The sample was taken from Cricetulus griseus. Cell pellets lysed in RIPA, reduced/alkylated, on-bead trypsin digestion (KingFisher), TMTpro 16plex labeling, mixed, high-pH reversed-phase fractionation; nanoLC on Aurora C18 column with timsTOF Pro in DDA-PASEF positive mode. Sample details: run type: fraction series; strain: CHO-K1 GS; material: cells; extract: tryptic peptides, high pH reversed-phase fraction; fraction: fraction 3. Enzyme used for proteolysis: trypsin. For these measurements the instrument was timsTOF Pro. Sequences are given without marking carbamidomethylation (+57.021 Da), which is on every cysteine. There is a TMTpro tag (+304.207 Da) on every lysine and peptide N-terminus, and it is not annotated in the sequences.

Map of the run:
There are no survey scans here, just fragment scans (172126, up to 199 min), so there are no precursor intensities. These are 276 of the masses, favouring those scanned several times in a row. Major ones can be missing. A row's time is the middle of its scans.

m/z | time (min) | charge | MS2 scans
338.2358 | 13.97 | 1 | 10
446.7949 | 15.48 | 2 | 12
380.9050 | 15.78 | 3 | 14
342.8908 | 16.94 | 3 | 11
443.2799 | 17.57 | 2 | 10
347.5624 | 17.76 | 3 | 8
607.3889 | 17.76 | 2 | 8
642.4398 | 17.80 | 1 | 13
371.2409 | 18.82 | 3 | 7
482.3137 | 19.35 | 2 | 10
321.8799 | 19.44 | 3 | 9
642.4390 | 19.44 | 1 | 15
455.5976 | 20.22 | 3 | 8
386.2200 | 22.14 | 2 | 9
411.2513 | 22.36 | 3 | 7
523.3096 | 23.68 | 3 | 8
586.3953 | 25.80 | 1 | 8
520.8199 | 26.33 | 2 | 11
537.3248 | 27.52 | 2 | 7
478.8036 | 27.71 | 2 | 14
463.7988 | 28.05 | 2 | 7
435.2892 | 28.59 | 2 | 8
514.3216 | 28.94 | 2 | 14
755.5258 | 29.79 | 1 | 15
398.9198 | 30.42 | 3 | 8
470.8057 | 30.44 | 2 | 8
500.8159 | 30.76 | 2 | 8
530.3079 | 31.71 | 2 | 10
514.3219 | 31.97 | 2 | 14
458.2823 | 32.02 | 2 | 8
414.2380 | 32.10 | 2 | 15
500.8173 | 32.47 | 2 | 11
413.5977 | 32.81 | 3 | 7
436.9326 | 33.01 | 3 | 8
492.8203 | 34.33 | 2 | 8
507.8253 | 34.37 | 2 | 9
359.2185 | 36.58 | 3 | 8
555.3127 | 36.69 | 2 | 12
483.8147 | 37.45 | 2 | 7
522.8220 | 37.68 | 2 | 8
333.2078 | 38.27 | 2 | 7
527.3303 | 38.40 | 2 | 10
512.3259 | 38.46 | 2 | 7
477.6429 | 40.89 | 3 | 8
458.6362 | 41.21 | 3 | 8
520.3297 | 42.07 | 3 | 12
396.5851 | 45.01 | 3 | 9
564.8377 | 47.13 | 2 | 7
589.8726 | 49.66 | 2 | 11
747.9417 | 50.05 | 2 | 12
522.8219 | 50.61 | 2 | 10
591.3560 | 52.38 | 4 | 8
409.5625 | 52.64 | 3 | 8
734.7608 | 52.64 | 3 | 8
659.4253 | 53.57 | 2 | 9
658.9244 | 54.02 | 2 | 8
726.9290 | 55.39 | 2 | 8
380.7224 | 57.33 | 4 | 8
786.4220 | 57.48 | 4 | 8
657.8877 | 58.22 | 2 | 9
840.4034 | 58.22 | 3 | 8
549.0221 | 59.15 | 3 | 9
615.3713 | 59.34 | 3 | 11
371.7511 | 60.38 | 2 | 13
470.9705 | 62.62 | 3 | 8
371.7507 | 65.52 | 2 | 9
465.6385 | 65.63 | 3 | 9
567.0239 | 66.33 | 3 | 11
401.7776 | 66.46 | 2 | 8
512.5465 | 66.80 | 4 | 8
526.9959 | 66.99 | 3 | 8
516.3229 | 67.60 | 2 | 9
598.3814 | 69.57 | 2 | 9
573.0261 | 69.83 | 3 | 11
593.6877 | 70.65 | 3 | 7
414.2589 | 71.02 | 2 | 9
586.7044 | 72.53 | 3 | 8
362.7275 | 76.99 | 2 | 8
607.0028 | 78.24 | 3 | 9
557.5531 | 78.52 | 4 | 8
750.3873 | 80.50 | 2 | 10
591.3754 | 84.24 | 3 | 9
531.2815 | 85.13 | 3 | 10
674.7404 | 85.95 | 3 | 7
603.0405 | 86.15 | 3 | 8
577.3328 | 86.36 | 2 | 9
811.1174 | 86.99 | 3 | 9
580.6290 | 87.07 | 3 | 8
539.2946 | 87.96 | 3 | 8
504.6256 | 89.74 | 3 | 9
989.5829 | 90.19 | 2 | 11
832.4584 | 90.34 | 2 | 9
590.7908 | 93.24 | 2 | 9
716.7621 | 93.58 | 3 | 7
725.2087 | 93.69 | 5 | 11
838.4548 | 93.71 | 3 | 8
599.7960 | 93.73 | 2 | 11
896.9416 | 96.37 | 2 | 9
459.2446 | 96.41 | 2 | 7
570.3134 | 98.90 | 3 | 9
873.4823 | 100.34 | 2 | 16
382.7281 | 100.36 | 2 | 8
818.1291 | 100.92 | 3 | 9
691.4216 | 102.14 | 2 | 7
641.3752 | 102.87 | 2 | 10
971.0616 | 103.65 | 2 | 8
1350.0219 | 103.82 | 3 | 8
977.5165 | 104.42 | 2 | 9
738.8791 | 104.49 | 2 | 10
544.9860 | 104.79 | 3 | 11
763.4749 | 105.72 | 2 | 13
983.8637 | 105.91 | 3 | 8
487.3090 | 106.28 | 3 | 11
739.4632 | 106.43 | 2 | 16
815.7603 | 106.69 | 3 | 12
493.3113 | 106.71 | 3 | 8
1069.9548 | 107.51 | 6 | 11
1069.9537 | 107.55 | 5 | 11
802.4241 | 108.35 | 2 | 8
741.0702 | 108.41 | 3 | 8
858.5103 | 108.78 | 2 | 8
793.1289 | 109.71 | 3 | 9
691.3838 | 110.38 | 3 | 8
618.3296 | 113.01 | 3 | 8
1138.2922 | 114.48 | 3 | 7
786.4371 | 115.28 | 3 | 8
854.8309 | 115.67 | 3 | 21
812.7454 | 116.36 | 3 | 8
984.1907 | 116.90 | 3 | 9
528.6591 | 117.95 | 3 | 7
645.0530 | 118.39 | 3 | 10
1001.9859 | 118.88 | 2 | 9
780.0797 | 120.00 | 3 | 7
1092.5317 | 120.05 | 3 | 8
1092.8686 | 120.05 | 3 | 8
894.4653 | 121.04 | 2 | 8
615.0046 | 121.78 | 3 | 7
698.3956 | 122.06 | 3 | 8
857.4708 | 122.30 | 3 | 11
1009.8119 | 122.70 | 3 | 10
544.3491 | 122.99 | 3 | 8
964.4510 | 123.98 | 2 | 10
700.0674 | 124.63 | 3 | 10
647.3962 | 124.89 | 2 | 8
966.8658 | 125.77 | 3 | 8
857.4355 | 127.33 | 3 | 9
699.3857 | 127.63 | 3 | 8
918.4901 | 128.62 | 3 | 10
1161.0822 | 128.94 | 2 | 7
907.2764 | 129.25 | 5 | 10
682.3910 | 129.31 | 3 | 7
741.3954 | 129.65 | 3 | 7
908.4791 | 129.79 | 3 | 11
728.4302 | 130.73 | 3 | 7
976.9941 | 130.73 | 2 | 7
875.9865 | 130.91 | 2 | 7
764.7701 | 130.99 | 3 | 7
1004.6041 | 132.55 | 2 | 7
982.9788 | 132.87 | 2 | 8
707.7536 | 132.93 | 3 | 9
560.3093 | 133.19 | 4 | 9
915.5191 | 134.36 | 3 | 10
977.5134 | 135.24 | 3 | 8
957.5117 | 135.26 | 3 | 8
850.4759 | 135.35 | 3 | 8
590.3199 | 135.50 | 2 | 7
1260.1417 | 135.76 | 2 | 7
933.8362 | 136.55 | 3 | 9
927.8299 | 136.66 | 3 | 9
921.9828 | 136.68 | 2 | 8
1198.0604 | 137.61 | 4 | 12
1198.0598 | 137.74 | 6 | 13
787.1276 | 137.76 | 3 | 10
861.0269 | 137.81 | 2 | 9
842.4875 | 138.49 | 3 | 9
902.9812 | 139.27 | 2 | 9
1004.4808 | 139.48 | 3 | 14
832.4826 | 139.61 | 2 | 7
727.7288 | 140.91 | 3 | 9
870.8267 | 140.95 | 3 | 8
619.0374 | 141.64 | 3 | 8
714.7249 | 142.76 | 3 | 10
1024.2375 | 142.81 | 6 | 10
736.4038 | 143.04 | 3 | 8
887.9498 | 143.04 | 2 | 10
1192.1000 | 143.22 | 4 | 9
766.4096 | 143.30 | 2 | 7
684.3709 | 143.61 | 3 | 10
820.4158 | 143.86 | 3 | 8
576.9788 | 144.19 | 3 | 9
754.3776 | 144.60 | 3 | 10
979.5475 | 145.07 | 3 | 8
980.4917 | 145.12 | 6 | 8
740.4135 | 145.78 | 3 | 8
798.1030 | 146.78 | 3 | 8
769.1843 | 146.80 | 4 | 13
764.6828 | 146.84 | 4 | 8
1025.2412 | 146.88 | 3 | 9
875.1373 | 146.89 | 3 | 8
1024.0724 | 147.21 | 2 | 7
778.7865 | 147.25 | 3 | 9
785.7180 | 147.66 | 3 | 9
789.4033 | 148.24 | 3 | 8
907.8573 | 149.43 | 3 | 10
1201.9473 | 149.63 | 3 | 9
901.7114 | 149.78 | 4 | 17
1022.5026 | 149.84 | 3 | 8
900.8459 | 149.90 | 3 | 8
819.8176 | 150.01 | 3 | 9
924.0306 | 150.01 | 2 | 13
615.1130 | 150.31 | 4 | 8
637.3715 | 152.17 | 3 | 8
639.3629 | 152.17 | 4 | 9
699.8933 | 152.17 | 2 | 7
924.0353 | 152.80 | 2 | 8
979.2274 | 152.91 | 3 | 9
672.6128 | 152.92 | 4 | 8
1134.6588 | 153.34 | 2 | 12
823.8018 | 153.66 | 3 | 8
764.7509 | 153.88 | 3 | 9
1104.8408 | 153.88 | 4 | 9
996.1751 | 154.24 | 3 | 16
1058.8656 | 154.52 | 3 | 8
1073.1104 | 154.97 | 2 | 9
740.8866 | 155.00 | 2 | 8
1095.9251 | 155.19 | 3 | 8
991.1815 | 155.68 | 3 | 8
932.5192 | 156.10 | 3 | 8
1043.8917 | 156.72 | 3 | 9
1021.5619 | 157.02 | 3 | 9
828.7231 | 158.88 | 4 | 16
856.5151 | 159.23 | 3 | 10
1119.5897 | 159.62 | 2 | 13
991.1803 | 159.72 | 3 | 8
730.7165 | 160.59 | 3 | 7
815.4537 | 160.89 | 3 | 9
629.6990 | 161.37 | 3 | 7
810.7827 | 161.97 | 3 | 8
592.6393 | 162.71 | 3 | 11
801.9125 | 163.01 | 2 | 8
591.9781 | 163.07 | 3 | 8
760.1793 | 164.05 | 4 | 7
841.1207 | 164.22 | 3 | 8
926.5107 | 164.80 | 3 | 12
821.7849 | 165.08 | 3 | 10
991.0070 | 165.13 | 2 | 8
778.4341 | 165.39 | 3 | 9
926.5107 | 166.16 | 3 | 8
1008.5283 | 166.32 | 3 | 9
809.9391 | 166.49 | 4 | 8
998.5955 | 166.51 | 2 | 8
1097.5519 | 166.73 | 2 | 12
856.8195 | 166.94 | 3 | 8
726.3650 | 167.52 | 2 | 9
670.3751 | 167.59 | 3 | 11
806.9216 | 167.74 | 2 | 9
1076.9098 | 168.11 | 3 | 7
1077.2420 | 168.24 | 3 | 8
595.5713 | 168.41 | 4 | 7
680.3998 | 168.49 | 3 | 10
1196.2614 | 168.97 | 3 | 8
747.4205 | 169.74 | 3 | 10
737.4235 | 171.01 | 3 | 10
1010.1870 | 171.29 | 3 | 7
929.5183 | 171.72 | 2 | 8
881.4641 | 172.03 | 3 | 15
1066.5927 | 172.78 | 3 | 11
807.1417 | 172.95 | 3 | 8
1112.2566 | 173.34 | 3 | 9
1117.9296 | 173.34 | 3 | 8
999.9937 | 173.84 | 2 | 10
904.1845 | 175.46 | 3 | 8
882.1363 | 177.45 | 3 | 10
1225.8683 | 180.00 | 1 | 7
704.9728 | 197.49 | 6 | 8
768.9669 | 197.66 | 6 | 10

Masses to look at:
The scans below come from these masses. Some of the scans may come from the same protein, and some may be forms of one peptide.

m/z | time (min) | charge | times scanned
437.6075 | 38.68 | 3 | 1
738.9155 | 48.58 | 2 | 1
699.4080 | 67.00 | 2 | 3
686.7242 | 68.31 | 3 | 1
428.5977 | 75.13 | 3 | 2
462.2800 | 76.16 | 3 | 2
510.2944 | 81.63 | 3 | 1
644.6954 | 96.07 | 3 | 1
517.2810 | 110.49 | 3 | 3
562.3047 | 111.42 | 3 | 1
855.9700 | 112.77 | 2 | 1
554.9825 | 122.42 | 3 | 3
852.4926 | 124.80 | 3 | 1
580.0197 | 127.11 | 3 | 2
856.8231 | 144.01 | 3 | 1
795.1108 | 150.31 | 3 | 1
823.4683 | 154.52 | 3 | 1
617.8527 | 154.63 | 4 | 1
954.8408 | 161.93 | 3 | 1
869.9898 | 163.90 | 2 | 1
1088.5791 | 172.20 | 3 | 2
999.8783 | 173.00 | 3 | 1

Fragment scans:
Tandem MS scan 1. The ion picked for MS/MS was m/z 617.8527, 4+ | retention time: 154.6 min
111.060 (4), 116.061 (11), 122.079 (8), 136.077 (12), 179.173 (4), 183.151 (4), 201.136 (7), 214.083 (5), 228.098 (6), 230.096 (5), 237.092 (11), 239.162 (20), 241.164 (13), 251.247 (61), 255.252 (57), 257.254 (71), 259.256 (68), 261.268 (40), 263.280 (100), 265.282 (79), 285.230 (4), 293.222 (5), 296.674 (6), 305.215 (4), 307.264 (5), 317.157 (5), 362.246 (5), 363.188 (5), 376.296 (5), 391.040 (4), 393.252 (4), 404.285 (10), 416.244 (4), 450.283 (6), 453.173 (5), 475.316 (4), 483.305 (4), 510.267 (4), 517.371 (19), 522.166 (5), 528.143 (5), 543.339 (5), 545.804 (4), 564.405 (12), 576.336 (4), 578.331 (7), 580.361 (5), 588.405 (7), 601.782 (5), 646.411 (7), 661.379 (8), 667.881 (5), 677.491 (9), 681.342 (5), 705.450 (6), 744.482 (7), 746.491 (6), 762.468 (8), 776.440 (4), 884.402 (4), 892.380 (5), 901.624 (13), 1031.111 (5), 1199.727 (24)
Candidate: VLTSGCDSSALEGLPLLK (90%)
Protein: ABC-type glutathione-S-conjugate transporter (I79_021144, G3IBW1)
Assigned peaks: 305.215 intact tag, 404.285 b1+, 517.371 b2+, 564.405 y2+, 677.491 y3+, 705.450 b4+, 762.468 b5+

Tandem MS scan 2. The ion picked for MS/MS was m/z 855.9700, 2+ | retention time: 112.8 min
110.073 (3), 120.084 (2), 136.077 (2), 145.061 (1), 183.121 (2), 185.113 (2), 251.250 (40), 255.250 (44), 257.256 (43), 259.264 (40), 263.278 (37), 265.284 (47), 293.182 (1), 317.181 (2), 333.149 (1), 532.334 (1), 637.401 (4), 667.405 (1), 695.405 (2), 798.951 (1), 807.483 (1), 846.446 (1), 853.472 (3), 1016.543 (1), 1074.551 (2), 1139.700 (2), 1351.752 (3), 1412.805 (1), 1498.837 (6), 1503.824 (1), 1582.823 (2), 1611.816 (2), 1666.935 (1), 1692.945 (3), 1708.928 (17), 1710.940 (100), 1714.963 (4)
Candidate: NLYYTDWK (90%)
Protein: Nidogen-1 (LOC100766031, A0A8C2LYQ4)
Assigned peaks: 136.077 Imm-Y, 532.334 b2+, 637.401 y2+, 667.405 a3+, 695.405 b3+, 853.472 y4+, 1016.543 y5+, 1074.551 b6+, 1710.940 p+

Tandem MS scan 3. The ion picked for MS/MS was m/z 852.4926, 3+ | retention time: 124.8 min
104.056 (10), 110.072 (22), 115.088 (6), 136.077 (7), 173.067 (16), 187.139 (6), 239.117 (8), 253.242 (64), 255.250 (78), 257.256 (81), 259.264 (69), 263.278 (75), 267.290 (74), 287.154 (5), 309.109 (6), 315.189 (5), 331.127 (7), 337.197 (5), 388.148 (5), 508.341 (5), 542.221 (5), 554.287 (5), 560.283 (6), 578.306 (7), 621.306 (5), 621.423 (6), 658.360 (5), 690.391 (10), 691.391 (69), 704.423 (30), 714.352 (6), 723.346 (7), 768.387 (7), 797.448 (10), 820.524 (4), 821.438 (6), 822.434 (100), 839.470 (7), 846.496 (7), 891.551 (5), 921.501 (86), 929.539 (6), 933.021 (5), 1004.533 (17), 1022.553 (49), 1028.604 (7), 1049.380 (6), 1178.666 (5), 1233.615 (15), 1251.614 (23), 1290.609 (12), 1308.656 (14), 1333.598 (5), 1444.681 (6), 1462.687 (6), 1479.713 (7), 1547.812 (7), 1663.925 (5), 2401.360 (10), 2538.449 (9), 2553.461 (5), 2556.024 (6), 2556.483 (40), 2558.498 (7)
Candidate: AASGLPQVLVHTDAAQALGK (90%)
Protein: Selenocysteine lyase (Scly, A0A9J7FBW9)
Assigned peaks: 110.072 Imm-H, 508.341 y2+, 621.423 y3+, 658.360 y10++, 704.423 b5+, 797.448 b13++, 820.524 y5+, 846.496 p-H2O+++, 891.551 y6+, 929.539 b7+, 1028.604 b8+, 1178.666 y9+

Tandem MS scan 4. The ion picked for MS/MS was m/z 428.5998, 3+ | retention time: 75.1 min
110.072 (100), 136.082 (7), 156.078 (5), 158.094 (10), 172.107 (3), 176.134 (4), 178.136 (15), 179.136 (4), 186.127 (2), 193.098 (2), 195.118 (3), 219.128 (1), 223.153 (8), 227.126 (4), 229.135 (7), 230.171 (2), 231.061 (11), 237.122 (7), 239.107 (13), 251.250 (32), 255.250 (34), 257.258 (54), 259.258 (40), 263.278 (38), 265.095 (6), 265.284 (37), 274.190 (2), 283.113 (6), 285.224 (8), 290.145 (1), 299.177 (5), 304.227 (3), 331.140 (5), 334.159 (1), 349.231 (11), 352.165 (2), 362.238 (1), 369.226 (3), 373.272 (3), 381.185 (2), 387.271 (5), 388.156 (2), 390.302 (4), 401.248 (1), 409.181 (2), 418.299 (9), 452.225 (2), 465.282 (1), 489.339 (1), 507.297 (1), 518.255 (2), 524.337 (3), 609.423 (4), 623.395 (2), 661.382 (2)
Candidate: LAGDVHIVR (40%)
Protein: Vacuolar protein sorting-associated protein 29 (Vps29, A0A9J7FZP4), if the peptide is right
Assigned peaks: 110.072 Imm-H, 158.094 y1-NH3+, 274.190 y2+, 352.165 internal DVH, 387.271 y3+, 390.302 a1+, 409.181 internal GDVH, 418.299 b1+, 489.339 b2+, 507.297 y4-NH3+, 524.337 y4+, 623.395 y5+, 661.382 b4+

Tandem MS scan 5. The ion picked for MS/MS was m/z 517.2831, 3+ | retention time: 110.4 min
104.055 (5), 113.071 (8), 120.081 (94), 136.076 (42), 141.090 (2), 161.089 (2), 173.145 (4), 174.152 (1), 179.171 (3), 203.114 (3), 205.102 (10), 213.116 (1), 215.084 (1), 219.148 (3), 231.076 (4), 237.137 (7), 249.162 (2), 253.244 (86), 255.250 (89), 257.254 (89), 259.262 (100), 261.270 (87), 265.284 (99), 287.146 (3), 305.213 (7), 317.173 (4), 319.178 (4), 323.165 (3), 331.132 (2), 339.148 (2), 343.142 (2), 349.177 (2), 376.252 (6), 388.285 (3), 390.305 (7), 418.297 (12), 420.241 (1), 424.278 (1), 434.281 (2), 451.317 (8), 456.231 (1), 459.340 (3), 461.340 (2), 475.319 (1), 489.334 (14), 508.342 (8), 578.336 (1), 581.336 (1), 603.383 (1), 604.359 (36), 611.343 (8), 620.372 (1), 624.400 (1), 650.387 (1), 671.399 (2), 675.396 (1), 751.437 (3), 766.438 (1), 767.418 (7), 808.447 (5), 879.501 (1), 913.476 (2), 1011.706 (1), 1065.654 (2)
Candidate: IADFGMCK (70%); else LADFGMCK (25%)
Protein: protein kinase C (Prkcd, A0A9J7F2F1)
Assigned peaks (best match): 104.055 Imm-M, 120.081 Imm-F, 305.213 intact tag, 390.305 a1+, 418.297 b1+, 451.317 y1+, 461.340 a2+, 489.334 b2+, 604.359 b3+, 611.343 y2+, 751.437 b4+, 808.447 b5+

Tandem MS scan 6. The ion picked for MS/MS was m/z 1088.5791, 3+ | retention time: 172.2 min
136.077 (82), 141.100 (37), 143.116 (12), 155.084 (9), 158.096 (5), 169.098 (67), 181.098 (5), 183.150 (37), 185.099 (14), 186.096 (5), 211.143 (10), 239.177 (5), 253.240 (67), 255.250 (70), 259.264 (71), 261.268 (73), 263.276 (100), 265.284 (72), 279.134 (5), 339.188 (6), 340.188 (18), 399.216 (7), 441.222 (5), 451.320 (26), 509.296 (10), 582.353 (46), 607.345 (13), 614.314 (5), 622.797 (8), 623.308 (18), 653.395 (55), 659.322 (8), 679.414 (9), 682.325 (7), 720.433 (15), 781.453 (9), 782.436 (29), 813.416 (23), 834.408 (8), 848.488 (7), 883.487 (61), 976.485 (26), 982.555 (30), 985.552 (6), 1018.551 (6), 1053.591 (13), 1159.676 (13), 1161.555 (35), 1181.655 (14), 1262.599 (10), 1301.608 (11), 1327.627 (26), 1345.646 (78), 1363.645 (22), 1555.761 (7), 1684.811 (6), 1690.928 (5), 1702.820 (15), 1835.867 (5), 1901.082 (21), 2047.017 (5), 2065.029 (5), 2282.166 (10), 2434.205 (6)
Candidate: VYMDYNATTPLEPAVIQAVTEAMK (99%)
Protein: Selenocysteine lyase (Scly, A0A9J7FBW9)
Assigned peaks: 136.077 Imm-Y, 169.098 internal PA, 183.150 internal PL-CO, 211.143 internal PL, 340.188 internal PLE, 451.320 y1+, 582.353 y2+, 607.345 internal PLEPAV, 653.395 y3+, 781.453 y12++, 782.436 y4+, 813.416 b4+, 883.487 y5+, 976.485 b5+, 982.555 y6+, 1053.591 y7+, 1161.555 b7+, 1181.655 y8+, 1262.599 b8+, 1345.646 b9-H2O+, 1363.645 b9+, 1555.761 b11-H2O+, 1684.811 b12-H2O+, 1690.928 y13+, 1702.820 b12+, 1901.082 y15+, 2065.029 b16-H2O+, 2282.166 b18+

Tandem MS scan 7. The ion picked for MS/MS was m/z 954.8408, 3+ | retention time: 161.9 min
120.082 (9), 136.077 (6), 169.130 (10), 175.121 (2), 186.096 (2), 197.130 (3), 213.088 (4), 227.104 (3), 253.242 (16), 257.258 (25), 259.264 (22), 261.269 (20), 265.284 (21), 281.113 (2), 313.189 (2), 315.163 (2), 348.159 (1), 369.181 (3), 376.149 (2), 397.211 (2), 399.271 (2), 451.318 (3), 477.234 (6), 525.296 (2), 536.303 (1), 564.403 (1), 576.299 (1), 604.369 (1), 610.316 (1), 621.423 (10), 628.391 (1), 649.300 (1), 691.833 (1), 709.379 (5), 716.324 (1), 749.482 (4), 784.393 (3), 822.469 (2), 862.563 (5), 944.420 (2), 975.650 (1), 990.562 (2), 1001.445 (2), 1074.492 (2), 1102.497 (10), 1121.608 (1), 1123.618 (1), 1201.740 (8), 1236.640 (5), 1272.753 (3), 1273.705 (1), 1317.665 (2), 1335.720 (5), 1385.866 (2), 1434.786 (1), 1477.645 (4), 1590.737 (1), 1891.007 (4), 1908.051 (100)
Candidate: ACTFCGTPDYIAPEILQGLK (99%)
Protein: protein kinase C (Prkcd, A0A9J7F2F1)
Assigned peaks: 120.082 Imm-F, 136.077 Imm-Y, 451.318 y1+, 564.403 y2+, 621.423 y3+, 749.482 y4+, 784.393 b4+, 862.563 y5+, 944.420 b5+, 975.650 y6+, 1001.445 b6+, 1102.497 b7+, 1201.740 y8+, 1385.866 y10+, 1477.645 b10+, 1590.737 b11+

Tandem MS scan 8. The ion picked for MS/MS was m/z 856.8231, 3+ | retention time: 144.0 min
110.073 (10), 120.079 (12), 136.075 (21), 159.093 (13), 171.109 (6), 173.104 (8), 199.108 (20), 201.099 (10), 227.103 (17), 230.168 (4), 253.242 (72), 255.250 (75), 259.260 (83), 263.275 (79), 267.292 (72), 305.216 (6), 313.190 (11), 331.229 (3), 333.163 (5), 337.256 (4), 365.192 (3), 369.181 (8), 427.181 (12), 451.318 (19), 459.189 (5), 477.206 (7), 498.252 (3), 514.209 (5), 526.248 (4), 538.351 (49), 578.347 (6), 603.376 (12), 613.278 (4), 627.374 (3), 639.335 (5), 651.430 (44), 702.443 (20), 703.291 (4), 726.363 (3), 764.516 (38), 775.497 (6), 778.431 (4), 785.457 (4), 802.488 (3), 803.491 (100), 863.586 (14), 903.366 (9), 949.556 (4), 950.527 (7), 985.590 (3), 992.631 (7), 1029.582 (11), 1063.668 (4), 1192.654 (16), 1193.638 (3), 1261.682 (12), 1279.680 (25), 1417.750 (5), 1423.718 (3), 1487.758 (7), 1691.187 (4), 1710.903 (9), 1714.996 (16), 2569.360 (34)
Candidate: ALNVTPEYSPEAEVLLSK (99%)
Protein: Tetratricopeptide repeat protein 5 (Ttc5, A0A8C2M0J8)
Assigned peaks: 136.075 Imm-Y, 427.181 internal PEAE, 451.318 y1+, 526.248 internal PEAEV, 538.351 y2+, 603.376 b3+, 639.335 internal PEAEVL, 651.430 y3+, 702.443 b4+, 703.291 internal PEYSPE, 764.516 y4+, 775.497 a5+, 803.491 b5+, 863.586 y5+, 992.631 y6+, 1029.582 b7+, 1063.668 y7+, 1192.654 b8+, 1279.680 b9+, 1487.758 b11-H2O+

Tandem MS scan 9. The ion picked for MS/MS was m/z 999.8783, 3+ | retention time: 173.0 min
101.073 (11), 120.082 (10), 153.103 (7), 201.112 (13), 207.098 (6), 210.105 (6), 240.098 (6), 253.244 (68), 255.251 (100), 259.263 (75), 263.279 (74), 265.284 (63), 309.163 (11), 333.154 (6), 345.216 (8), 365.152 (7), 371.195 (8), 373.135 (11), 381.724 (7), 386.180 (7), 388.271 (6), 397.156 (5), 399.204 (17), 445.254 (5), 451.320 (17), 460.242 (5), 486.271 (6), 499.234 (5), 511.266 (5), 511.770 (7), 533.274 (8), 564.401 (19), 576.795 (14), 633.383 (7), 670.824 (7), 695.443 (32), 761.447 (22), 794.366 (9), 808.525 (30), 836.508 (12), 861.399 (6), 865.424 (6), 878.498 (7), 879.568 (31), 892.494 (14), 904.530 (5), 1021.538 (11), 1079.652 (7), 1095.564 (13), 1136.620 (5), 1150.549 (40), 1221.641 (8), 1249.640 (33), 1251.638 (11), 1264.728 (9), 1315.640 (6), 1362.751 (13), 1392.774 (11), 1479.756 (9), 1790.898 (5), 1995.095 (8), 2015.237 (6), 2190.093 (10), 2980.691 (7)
Candidate: TVQQMEEVLGSVQGEAQALMLK (99%)
Protein: Tetratricopeptide repeat protein 5 (Ttc5, A0A8C2M0J8)
Assigned peaks: 451.320 y1+, 564.401 y2+, 633.383 b3+, 695.443 y3+, 761.447 b4+, 808.525 y4+, 879.568 y5+, 892.494 b5+, 1021.538 b6+, 1221.641 a8+, 1249.640 b8+, 1264.728 y9+, 1362.751 b9+, 1392.774 y10+, 1790.898 b14+, 2190.093 b18+

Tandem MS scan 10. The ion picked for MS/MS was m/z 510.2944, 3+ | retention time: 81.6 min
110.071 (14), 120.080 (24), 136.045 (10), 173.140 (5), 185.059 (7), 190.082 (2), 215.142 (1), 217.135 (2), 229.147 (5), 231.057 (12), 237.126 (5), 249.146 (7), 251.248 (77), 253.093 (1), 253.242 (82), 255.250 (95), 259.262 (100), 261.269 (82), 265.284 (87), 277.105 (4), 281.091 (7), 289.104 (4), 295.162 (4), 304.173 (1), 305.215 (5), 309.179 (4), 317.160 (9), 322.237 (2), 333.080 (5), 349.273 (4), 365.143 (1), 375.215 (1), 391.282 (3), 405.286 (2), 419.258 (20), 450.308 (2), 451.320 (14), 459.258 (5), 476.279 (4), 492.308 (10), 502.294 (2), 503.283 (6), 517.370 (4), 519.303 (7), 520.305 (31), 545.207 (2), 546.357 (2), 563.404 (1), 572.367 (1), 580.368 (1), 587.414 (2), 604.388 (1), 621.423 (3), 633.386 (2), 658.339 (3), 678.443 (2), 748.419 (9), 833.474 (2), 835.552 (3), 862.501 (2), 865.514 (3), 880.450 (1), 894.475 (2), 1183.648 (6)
Candidate: NTLDCGLK (90%)
Protein: Tricarboxylate transport protein, mitochondrial (Slc25a1, A0A8C2N1N5)
Assigned peaks: 305.215 intact tag, 419.258 b1+, 451.320 y1+, 492.308 a2+, 502.294 b2-H2O+, 503.283 b2-NH3+, 520.305 b2+, 604.388 y3-NH3+, 621.423 y3+, 633.386 b3+, 748.419 b4+

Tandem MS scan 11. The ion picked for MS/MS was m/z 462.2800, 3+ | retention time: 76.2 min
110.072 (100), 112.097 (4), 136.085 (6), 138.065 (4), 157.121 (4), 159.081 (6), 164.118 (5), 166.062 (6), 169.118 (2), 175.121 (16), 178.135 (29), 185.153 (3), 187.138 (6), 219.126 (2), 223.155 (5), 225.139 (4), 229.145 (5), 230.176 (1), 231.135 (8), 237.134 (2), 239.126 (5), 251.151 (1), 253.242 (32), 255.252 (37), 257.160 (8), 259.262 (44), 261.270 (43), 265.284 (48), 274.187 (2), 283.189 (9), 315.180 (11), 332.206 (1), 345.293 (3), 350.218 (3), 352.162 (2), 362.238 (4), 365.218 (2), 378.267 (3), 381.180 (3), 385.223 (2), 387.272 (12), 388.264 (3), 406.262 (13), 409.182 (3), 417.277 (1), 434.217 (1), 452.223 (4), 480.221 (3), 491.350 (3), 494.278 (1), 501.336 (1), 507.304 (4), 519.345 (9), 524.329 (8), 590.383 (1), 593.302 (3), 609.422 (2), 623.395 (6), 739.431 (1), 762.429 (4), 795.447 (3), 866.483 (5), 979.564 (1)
Candidate: TLAGDVHIVR (99%)
Protein: Vacuolar protein sorting-associated protein 29 (Vps29, A0A9J7FZP4)
Assigned peaks: 110.072 Imm-H, 175.121 y1+, 257.160 y2-NH3+, 274.187 y2+, 350.218 internal VHI, 352.162 internal DVH, 378.267 a1+, 387.272 y3+, 406.262 b1+, 409.182 internal GDVH, 491.350 a2+, 501.336 b2-H2O+, 507.304 y4-NH3+, 519.345 b2+, 524.329 y4+, 590.383 b3+, 623.395 y5+, 762.429 b5+, 795.447 y7+, 866.483 y8+, 979.564 y9+

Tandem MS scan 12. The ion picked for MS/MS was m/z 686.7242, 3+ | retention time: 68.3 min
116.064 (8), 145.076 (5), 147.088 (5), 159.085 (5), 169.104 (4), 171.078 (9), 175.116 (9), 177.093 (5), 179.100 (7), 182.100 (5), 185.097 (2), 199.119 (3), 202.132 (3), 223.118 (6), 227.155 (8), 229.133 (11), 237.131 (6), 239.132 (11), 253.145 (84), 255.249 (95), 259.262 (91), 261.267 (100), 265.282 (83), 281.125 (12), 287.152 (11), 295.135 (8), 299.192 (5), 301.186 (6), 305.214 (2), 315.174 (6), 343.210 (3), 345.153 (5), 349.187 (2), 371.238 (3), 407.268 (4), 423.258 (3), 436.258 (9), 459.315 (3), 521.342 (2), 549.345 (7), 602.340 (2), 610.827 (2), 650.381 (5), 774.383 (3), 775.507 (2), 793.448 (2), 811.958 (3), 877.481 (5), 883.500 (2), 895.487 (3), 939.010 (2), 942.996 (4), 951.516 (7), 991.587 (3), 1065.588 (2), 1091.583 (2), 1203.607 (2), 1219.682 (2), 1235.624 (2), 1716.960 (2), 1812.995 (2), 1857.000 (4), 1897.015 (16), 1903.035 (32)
Candidate: MITTSGATSEKPAR (90%)
Protein: Mitogen-activated protein kinase kinase kinase 7 (Map3k7, A0A9J7FFS7)
Assigned peaks: 175.116 y1+, 229.133 y2-NH3+, 305.214 intact tag, 343.210 y3+, 436.258 b1+, 521.342 a2+, 549.345 b2+, 602.340 y9-NH3++, 650.381 b3+, 775.507 y4+, 811.958 y13++, 877.481 b6-H2O+, 895.487 b6+, 991.587 y6+, 1812.995 b12+

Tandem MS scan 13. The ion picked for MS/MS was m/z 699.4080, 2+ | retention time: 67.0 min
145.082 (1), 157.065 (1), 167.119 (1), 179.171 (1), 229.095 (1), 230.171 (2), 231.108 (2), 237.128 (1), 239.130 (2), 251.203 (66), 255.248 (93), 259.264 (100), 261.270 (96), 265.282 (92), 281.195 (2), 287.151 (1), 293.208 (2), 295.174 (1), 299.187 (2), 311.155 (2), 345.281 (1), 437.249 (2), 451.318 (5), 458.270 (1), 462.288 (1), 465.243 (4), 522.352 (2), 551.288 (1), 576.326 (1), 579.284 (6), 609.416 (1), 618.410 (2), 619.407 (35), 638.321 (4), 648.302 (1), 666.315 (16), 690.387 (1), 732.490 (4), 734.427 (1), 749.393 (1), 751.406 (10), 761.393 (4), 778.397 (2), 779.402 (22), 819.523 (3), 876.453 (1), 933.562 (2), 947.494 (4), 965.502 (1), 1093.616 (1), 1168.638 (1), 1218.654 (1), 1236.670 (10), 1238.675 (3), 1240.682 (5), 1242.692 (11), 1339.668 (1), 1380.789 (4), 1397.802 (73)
Candidate: CNSLPAK (99%)
Protein: Vacuolar protein sorting-associated protein 29 (Vps29, A0A9J7FZP4)
Assigned peaks: 437.249 a1+, 451.318 y1+, 465.243 b1+, 522.352 y2+, 551.288 a2+, 579.284 b2+, 619.407 y3+, 638.321 a3+, 648.302 b3-H2O+, 666.315 b3+, 732.490 y4+, 751.406 a4+, 761.393 b4-H2O+, 779.402 b4+, 819.523 y5+, 876.453 b5+, 933.562 y6+, 947.494 b6+, 1397.802 p+

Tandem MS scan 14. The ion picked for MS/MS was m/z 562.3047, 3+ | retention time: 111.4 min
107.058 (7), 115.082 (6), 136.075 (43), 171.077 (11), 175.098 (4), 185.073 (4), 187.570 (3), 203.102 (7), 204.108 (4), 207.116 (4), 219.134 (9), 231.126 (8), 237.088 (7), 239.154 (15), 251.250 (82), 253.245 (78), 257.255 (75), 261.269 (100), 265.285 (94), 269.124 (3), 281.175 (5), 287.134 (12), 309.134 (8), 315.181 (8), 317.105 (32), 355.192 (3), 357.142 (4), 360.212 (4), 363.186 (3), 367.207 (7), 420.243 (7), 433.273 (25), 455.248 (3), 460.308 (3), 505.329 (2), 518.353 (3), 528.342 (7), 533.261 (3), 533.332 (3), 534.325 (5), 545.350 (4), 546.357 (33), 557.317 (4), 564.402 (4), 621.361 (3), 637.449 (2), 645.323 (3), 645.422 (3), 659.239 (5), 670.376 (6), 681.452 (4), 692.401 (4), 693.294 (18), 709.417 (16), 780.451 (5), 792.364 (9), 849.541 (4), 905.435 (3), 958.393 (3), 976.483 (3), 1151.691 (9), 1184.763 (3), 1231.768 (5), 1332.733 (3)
Candidate: QLYALVCETQR (99%)
Protein: 28S rRNA (cytosine-C(5))-methyltransferase (Nsun5, A0A8C2LKC7)
Assigned peaks: 136.075 Imm-Y, 433.273 b1+, 518.353 a2+, 528.342 b2-H2O+, 533.261 y4+, 546.357 b2+, 692.401 b3-NH3+, 693.294 y5+, 709.417 b3+, 780.451 b4+, 792.364 y6+, 905.435 y7+, 976.483 y8+

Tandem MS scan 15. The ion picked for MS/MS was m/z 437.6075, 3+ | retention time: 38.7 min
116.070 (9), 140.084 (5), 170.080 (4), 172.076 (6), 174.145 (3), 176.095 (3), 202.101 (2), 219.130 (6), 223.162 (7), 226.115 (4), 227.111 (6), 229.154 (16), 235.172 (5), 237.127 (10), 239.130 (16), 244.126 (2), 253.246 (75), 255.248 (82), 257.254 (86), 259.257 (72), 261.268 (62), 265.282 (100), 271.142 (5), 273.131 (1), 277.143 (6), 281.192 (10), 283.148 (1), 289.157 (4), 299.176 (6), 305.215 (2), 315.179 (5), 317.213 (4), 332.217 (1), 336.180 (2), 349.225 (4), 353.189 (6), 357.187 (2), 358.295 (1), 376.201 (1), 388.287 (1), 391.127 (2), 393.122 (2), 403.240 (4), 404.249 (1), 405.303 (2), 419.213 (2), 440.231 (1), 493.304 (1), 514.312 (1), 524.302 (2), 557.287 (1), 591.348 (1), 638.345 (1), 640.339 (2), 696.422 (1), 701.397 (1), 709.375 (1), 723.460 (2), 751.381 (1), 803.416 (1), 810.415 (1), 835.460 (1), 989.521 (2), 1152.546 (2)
Candidate: none found

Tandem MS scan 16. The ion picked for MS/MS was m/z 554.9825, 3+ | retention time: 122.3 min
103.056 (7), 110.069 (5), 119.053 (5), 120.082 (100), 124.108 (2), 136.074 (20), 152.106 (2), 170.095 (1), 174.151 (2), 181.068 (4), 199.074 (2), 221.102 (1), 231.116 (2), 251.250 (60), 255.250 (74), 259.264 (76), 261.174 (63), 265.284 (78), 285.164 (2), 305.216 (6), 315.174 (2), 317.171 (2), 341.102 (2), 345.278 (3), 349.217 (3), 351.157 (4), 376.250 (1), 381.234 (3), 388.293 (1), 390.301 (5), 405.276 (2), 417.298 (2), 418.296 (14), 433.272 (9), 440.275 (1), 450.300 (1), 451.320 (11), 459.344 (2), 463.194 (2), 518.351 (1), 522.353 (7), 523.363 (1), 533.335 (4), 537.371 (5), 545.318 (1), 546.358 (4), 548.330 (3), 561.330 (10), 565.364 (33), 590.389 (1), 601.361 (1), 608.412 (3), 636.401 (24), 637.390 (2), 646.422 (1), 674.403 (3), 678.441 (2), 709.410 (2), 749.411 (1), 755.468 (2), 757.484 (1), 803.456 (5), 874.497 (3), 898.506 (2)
Candidate: IFAFDQDAK (99%)
Protein: 28S rRNA (cytosine-C(5))-methyltransferase (Nsun5, A0A8C2LKC7)
Assigned peaks: 120.082 Imm-F, 390.301 a1+, 418.296 b1+, 451.320 y1+, 522.353 y2+, 537.371 a2+, 565.364 b2+, 608.412 a3+, 636.401 b3+, 637.390 y3+, 898.506 b5+

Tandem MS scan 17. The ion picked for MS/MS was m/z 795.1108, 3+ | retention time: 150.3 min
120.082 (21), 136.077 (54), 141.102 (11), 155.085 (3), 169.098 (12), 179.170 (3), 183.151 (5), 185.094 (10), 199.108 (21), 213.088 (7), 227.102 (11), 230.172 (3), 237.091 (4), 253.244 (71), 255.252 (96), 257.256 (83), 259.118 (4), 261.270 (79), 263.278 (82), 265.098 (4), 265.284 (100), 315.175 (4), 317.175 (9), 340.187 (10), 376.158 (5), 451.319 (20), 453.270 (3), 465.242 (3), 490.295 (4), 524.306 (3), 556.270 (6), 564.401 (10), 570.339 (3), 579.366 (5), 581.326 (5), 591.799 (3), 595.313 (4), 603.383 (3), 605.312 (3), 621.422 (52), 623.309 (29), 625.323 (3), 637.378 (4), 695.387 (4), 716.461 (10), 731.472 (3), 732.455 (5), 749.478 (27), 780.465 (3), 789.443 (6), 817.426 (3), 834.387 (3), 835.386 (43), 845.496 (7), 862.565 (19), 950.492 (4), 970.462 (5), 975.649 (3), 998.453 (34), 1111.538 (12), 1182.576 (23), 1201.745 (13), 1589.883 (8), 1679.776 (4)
Relative to scan 7, the neutral mass is about 479.19 Da lighter. Shared peaks include scan 7's y1+, y2+, y3+, y4+, y5+, y6+ and y8+. Shifted by that mass: scan 7's b5+ to 465.242 (b1+ here), b7+ to 623.309 (b3+ here), b10+ to 998.453 (b6+ here), b11+ to 1111.538 (b7+ here).
Candidate: CGTPDYIAPEILQGLK (99%)
Protein: protein kinase C (Prkcd, A0A9J7F2F1)
Assigned peaks: 136.077 Imm-Y, 340.187 internal PEI, 451.319 y1+, 453.270 internal PEIL, 465.242 b1+, 564.401 y2+, 581.326 internal PEILQ, 595.313 a3+, 621.422 y3+, 623.309 b3+, 731.472 y4-H2O+, 732.455 y4-NH3+, 749.478 y4+, 789.443 p-NH3+++, 835.386 b5+, 862.565 y5+, 970.462 a6+, 975.649 y6+, 998.453 b6+, 1111.538 b7+, 1182.576 b8+, 1201.745 y8+

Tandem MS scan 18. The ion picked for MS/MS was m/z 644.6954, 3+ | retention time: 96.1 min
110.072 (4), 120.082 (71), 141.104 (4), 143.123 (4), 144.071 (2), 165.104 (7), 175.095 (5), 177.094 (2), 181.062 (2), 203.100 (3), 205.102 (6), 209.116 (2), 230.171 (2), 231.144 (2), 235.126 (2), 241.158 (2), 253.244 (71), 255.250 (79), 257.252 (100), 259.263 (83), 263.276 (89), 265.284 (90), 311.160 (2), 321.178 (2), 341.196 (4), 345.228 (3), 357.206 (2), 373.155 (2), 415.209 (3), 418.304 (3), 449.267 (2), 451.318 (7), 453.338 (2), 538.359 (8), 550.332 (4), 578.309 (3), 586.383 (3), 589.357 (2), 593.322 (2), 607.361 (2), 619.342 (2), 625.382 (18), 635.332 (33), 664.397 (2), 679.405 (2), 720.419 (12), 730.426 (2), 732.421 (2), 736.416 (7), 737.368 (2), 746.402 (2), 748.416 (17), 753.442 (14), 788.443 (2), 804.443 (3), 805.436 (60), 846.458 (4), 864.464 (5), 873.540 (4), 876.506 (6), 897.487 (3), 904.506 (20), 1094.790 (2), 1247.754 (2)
Candidate: SGEGLGVFQQSSK (99%)
Protein: Solute carrier family 15 member 4 (Slc15a4, A0A8C2QG53)
Assigned peaks: 120.082 Imm-F, 449.267 b2+, 451.318 y1+, 578.309 b3+, 625.382 y3+, 635.332 b4+, 720.419 a5+, 736.416 y4-NH3+, 748.416 b5+, 753.442 y4+, 805.436 b6+, 876.506 a7+, 904.506 b7+

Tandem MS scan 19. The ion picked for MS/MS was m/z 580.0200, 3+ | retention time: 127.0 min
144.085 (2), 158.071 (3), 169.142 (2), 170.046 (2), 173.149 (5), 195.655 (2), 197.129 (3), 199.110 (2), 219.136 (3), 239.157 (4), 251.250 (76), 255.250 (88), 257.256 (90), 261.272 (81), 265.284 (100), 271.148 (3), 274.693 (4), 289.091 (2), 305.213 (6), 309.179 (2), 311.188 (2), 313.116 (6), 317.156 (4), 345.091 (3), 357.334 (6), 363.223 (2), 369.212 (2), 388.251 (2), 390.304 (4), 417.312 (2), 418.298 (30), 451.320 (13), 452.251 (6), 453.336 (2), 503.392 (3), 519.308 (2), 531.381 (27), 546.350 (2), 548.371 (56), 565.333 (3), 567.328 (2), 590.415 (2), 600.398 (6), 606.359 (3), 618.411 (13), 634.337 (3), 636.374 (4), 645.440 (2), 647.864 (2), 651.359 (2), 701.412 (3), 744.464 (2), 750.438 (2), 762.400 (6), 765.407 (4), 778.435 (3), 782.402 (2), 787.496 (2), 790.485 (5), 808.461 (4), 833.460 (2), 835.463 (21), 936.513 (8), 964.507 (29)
Candidate: ILSCGELIPK (99%)
Protein: peptidylprolyl isomerase (Ppig, G3GU87)
Assigned peaks: 274.693 y2++, 305.213 intact tag, 390.304 a1+, 418.298 b1+, 451.320 y1+, 503.392 a2+, 531.381 b2+, 548.371 y2+, 590.415 a3+, 600.398 b3-H2O+, 618.411 b3+, 778.435 b4+, 835.463 b5+, 936.513 a6+, 964.507 b6+

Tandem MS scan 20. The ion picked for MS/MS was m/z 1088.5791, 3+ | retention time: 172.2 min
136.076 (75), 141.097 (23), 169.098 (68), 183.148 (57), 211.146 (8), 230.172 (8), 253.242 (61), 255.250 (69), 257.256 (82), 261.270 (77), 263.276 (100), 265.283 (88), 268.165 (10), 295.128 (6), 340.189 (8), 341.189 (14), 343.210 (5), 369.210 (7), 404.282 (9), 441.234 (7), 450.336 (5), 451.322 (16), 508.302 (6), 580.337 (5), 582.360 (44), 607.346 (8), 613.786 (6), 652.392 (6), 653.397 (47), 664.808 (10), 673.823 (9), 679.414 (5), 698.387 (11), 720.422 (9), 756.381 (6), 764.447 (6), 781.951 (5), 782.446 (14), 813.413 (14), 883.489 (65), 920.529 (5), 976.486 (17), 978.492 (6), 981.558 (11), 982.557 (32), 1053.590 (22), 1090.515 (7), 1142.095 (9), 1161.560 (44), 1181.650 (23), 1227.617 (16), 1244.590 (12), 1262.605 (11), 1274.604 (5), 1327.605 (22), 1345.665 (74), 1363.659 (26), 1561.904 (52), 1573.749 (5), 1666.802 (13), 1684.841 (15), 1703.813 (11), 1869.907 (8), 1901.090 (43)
The same precursor as scan 6 and at about the same time. Recurring here: that scan's y2+, y3+, y4+, y5+, y6+, y7+, y8+ and y15+.
Candidate: VYMDYNATTPLEPAVIQAVTEAMK (99%)
Protein: Selenocysteine lyase (Scly, A0A9J7FBW9)
Assigned peaks: 136.076 Imm-Y, 169.098 internal PA, 183.148 internal PL-CO, 211.146 internal PL, 268.165 internal PAV, 340.189 internal PLE, 404.282 b1+, 441.234 internal TPLE, 451.322 y1+, 582.360 y2+, 607.346 internal PLEPAV, 653.397 y3+, 698.387 b3+, 782.446 y4+, 813.413 b4+, 883.489 y5+, 976.486 b5+, 982.557 y6+, 1053.590 y7+, 1090.515 b6+, 1161.560 b7+, 1181.650 y8+, 1244.590 b8-H2O+, 1262.605 b8+, 1363.659 b9+, 1561.904 y12+, 1684.841 b12-H2O+, 1901.090 y15+

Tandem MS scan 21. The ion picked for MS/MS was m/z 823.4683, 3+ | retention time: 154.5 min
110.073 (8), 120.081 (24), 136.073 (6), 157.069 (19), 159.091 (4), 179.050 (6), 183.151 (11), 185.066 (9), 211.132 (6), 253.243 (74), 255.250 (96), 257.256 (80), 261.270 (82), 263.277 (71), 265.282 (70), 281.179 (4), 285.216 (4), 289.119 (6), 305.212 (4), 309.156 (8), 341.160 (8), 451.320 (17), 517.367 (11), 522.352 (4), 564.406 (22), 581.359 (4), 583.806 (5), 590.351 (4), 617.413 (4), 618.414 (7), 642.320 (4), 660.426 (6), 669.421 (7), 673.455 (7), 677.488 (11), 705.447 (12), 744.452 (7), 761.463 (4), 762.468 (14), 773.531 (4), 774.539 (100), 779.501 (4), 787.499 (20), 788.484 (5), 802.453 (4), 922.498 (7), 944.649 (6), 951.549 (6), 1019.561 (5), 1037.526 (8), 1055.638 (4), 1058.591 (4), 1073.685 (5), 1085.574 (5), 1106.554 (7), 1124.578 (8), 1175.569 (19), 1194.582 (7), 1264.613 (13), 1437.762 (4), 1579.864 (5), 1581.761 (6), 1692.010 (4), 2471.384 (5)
The same neutral mass as scan 1, at another charge and at about the same time. Shared peaks include that scan's b2+, b4+, b5+, y2+ and y3+.
Candidate: VLTSGCDSSALEGLPLLK (99%)
Protein: ABC-type glutathione-S-conjugate transporter (I79_021144, G3IBW1)
Assigned peaks: 305.212 intact tag, 451.320 y1+, 517.367 b2+, 564.406 y2+, 618.414 b3+, 677.488 y3+, 705.447 b4+, 744.452 b5-H2O+, 762.468 b5+, 774.539 y4+, 922.498 b6+, 944.649 y6+, 1037.526 b7+, 1073.685 y7+, 1106.554 b8-H2O+, 1264.613 b10-H2O+, 1581.761 b13+

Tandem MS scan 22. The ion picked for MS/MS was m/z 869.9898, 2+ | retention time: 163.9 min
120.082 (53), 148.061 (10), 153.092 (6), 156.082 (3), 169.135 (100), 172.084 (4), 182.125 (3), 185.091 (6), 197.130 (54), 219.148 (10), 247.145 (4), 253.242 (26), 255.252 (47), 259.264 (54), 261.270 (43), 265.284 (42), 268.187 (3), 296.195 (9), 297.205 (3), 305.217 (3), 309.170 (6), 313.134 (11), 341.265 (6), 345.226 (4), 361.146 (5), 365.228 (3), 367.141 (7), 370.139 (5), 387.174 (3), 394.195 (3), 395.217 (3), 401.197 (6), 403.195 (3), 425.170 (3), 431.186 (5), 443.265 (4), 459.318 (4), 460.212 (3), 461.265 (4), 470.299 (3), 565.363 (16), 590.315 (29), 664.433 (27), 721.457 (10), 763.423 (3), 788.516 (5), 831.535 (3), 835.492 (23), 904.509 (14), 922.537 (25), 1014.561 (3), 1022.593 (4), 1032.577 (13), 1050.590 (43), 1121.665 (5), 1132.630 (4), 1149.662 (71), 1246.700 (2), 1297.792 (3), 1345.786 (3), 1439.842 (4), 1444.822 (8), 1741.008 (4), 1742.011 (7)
Candidate: IFVGNSQVPVVFE (99%)
Protein: Nidogen-1 (LOC100766031, A0A8C2LYQ4)
Assigned peaks: 120.082 Imm-F, 148.061 y1+, 296.195 internal VPV, 394.195 y3+, 443.265 internal PVVF, 565.363 b2+, 590.315 y5+, 664.433 b3+, 721.457 b4+, 835.492 b5+, 904.509 b6-H2O+, 922.537 b6+, 1022.593 a7+, 1032.577 b7-H2O+, 1050.590 b7+, 1121.665 a8+, 1132.630 b8-NH3+, 1149.662 b8+, 1246.700 b9+, 1345.786 b10+, 1444.822 b11+

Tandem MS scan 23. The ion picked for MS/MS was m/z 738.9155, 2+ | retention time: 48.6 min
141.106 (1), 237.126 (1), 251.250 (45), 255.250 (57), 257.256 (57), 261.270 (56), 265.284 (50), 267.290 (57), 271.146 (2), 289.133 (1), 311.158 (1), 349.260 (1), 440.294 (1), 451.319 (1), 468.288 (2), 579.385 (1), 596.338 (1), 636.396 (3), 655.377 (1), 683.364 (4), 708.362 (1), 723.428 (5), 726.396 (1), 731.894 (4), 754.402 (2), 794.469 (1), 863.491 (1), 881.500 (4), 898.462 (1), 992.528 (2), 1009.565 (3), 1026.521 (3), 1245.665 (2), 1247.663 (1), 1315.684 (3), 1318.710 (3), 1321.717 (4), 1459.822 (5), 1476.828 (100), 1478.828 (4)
Candidate: YQSASGQK (90%)
Protein: Tetratricopeptide repeat protein 5 (Ttc5, A0A8C2M0J8)
Assigned peaks: 451.319 y1+, 579.385 y2+, 596.338 b2+, 636.396 y3+, 655.377 a3+, 683.364 b3+, 723.428 y4+, 754.402 b4+, 794.469 y5+, 863.491 y6-H2O+, 881.500 y6+, 898.462 b6+, 992.528 y7-NH3+, 1009.565 y7+, 1026.521 b7+, 1476.828 p+

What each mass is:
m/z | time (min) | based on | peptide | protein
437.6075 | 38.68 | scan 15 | unlabelled | -
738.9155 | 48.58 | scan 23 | YQSASGQK | Ttc5
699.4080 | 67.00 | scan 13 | CNSLPAK | Vps29
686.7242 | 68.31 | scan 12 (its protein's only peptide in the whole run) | MITTSGATSEKPAR | Map3k7 (rests on one peptide)
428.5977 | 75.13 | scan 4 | LAGDVHIVR (only a guess) | Vps29, if the peptide is right
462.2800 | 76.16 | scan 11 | TLAGDVHIVR | Vps29
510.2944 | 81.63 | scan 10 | NTLDCGLK | Slc25a1
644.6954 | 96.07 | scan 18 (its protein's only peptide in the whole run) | SGEGLGVFQQSSK | Slc15a4 (rests on one peptide)
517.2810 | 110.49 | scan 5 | IADFGMCK (I or L uncertain) | Prkcd
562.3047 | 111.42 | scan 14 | QLYALVCETQR | Nsun5
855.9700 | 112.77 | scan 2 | NLYYTDWK | Nidogen-1 (A0A8C2LYQ4)
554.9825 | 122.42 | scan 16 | IFAFDQDAK | Nsun5
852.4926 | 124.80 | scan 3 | AASGLPQVLVHTDAAQALGK | Scly
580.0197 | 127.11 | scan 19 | ILSCGELIPK | Ppig
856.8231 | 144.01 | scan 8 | ALNVTPEYSPEAEVLLSK | Ttc5
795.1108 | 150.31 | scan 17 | CGTPDYIAPEILQGLK | Prkcd
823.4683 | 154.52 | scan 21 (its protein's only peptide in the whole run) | VLTSGCDSSALEGLPLLK | ABC-type glutathione-S-conjugate transporter (G3IBW1) (rests on one peptide)
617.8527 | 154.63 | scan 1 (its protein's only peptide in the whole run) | VLTSGCDSSALEGLPLLK | ABC-type glutathione-S-conjugate transporter (G3IBW1) (rests on one peptide)
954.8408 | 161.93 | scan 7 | ACTFCGTPDYIAPEILQGLK | Prkcd
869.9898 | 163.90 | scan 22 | IFVGNSQVPVVFE | Nidogen-1 (A0A8C2LYQ4)
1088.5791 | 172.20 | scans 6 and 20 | VYMDYNATTPLEPAVIQAVTEAMK | Scly
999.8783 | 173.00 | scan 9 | TVQQMEEVLGSVQGEAQALMLK | Ttc5

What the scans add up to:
- Scans 2 and 22: 2 peptides of Nidogen-1 (LOC100766031, A0A8C2LYQ4). These scans cover residues 441-453 and 1161-1168 of its 1246 residues.
- Scans 3, 6 and 20: 2 peptides of Selenocysteine lyase (Scly, A0A9J7FBW9). These scans cover residues 51-74 and 240-259 of its 463 residues.
- Scans 5, 7 and 17: 3 peptides of protein kinase C (Prkcd, A0A9J7F2F1). These scans cover residues 515-522 and 531-550 of its 702 residues.
- Scans 8, 9 and 23: 3 peptides of Tetratricopeptide repeat protein 5 (Ttc5, A0A8C2M0J8). These scans cover residues 53-74, 77-94 and 309-316 of its 440 residues.
- Scans 11 and 13: 2 peptides of Vacuolar protein sorting-associated protein 29 (Vps29, A0A9J7FZP4). These scans cover residues 34-40 and 70-79 of its 201 residues. Scan 4 may belong here too.
- Scans 14 and 16: 2 peptides of 28S rRNA (cytosine-C(5))-methyltransferase (Nsun5, A0A8C2LKC7). These scans cover residues 35-45 and 254-262 of its 465 residues.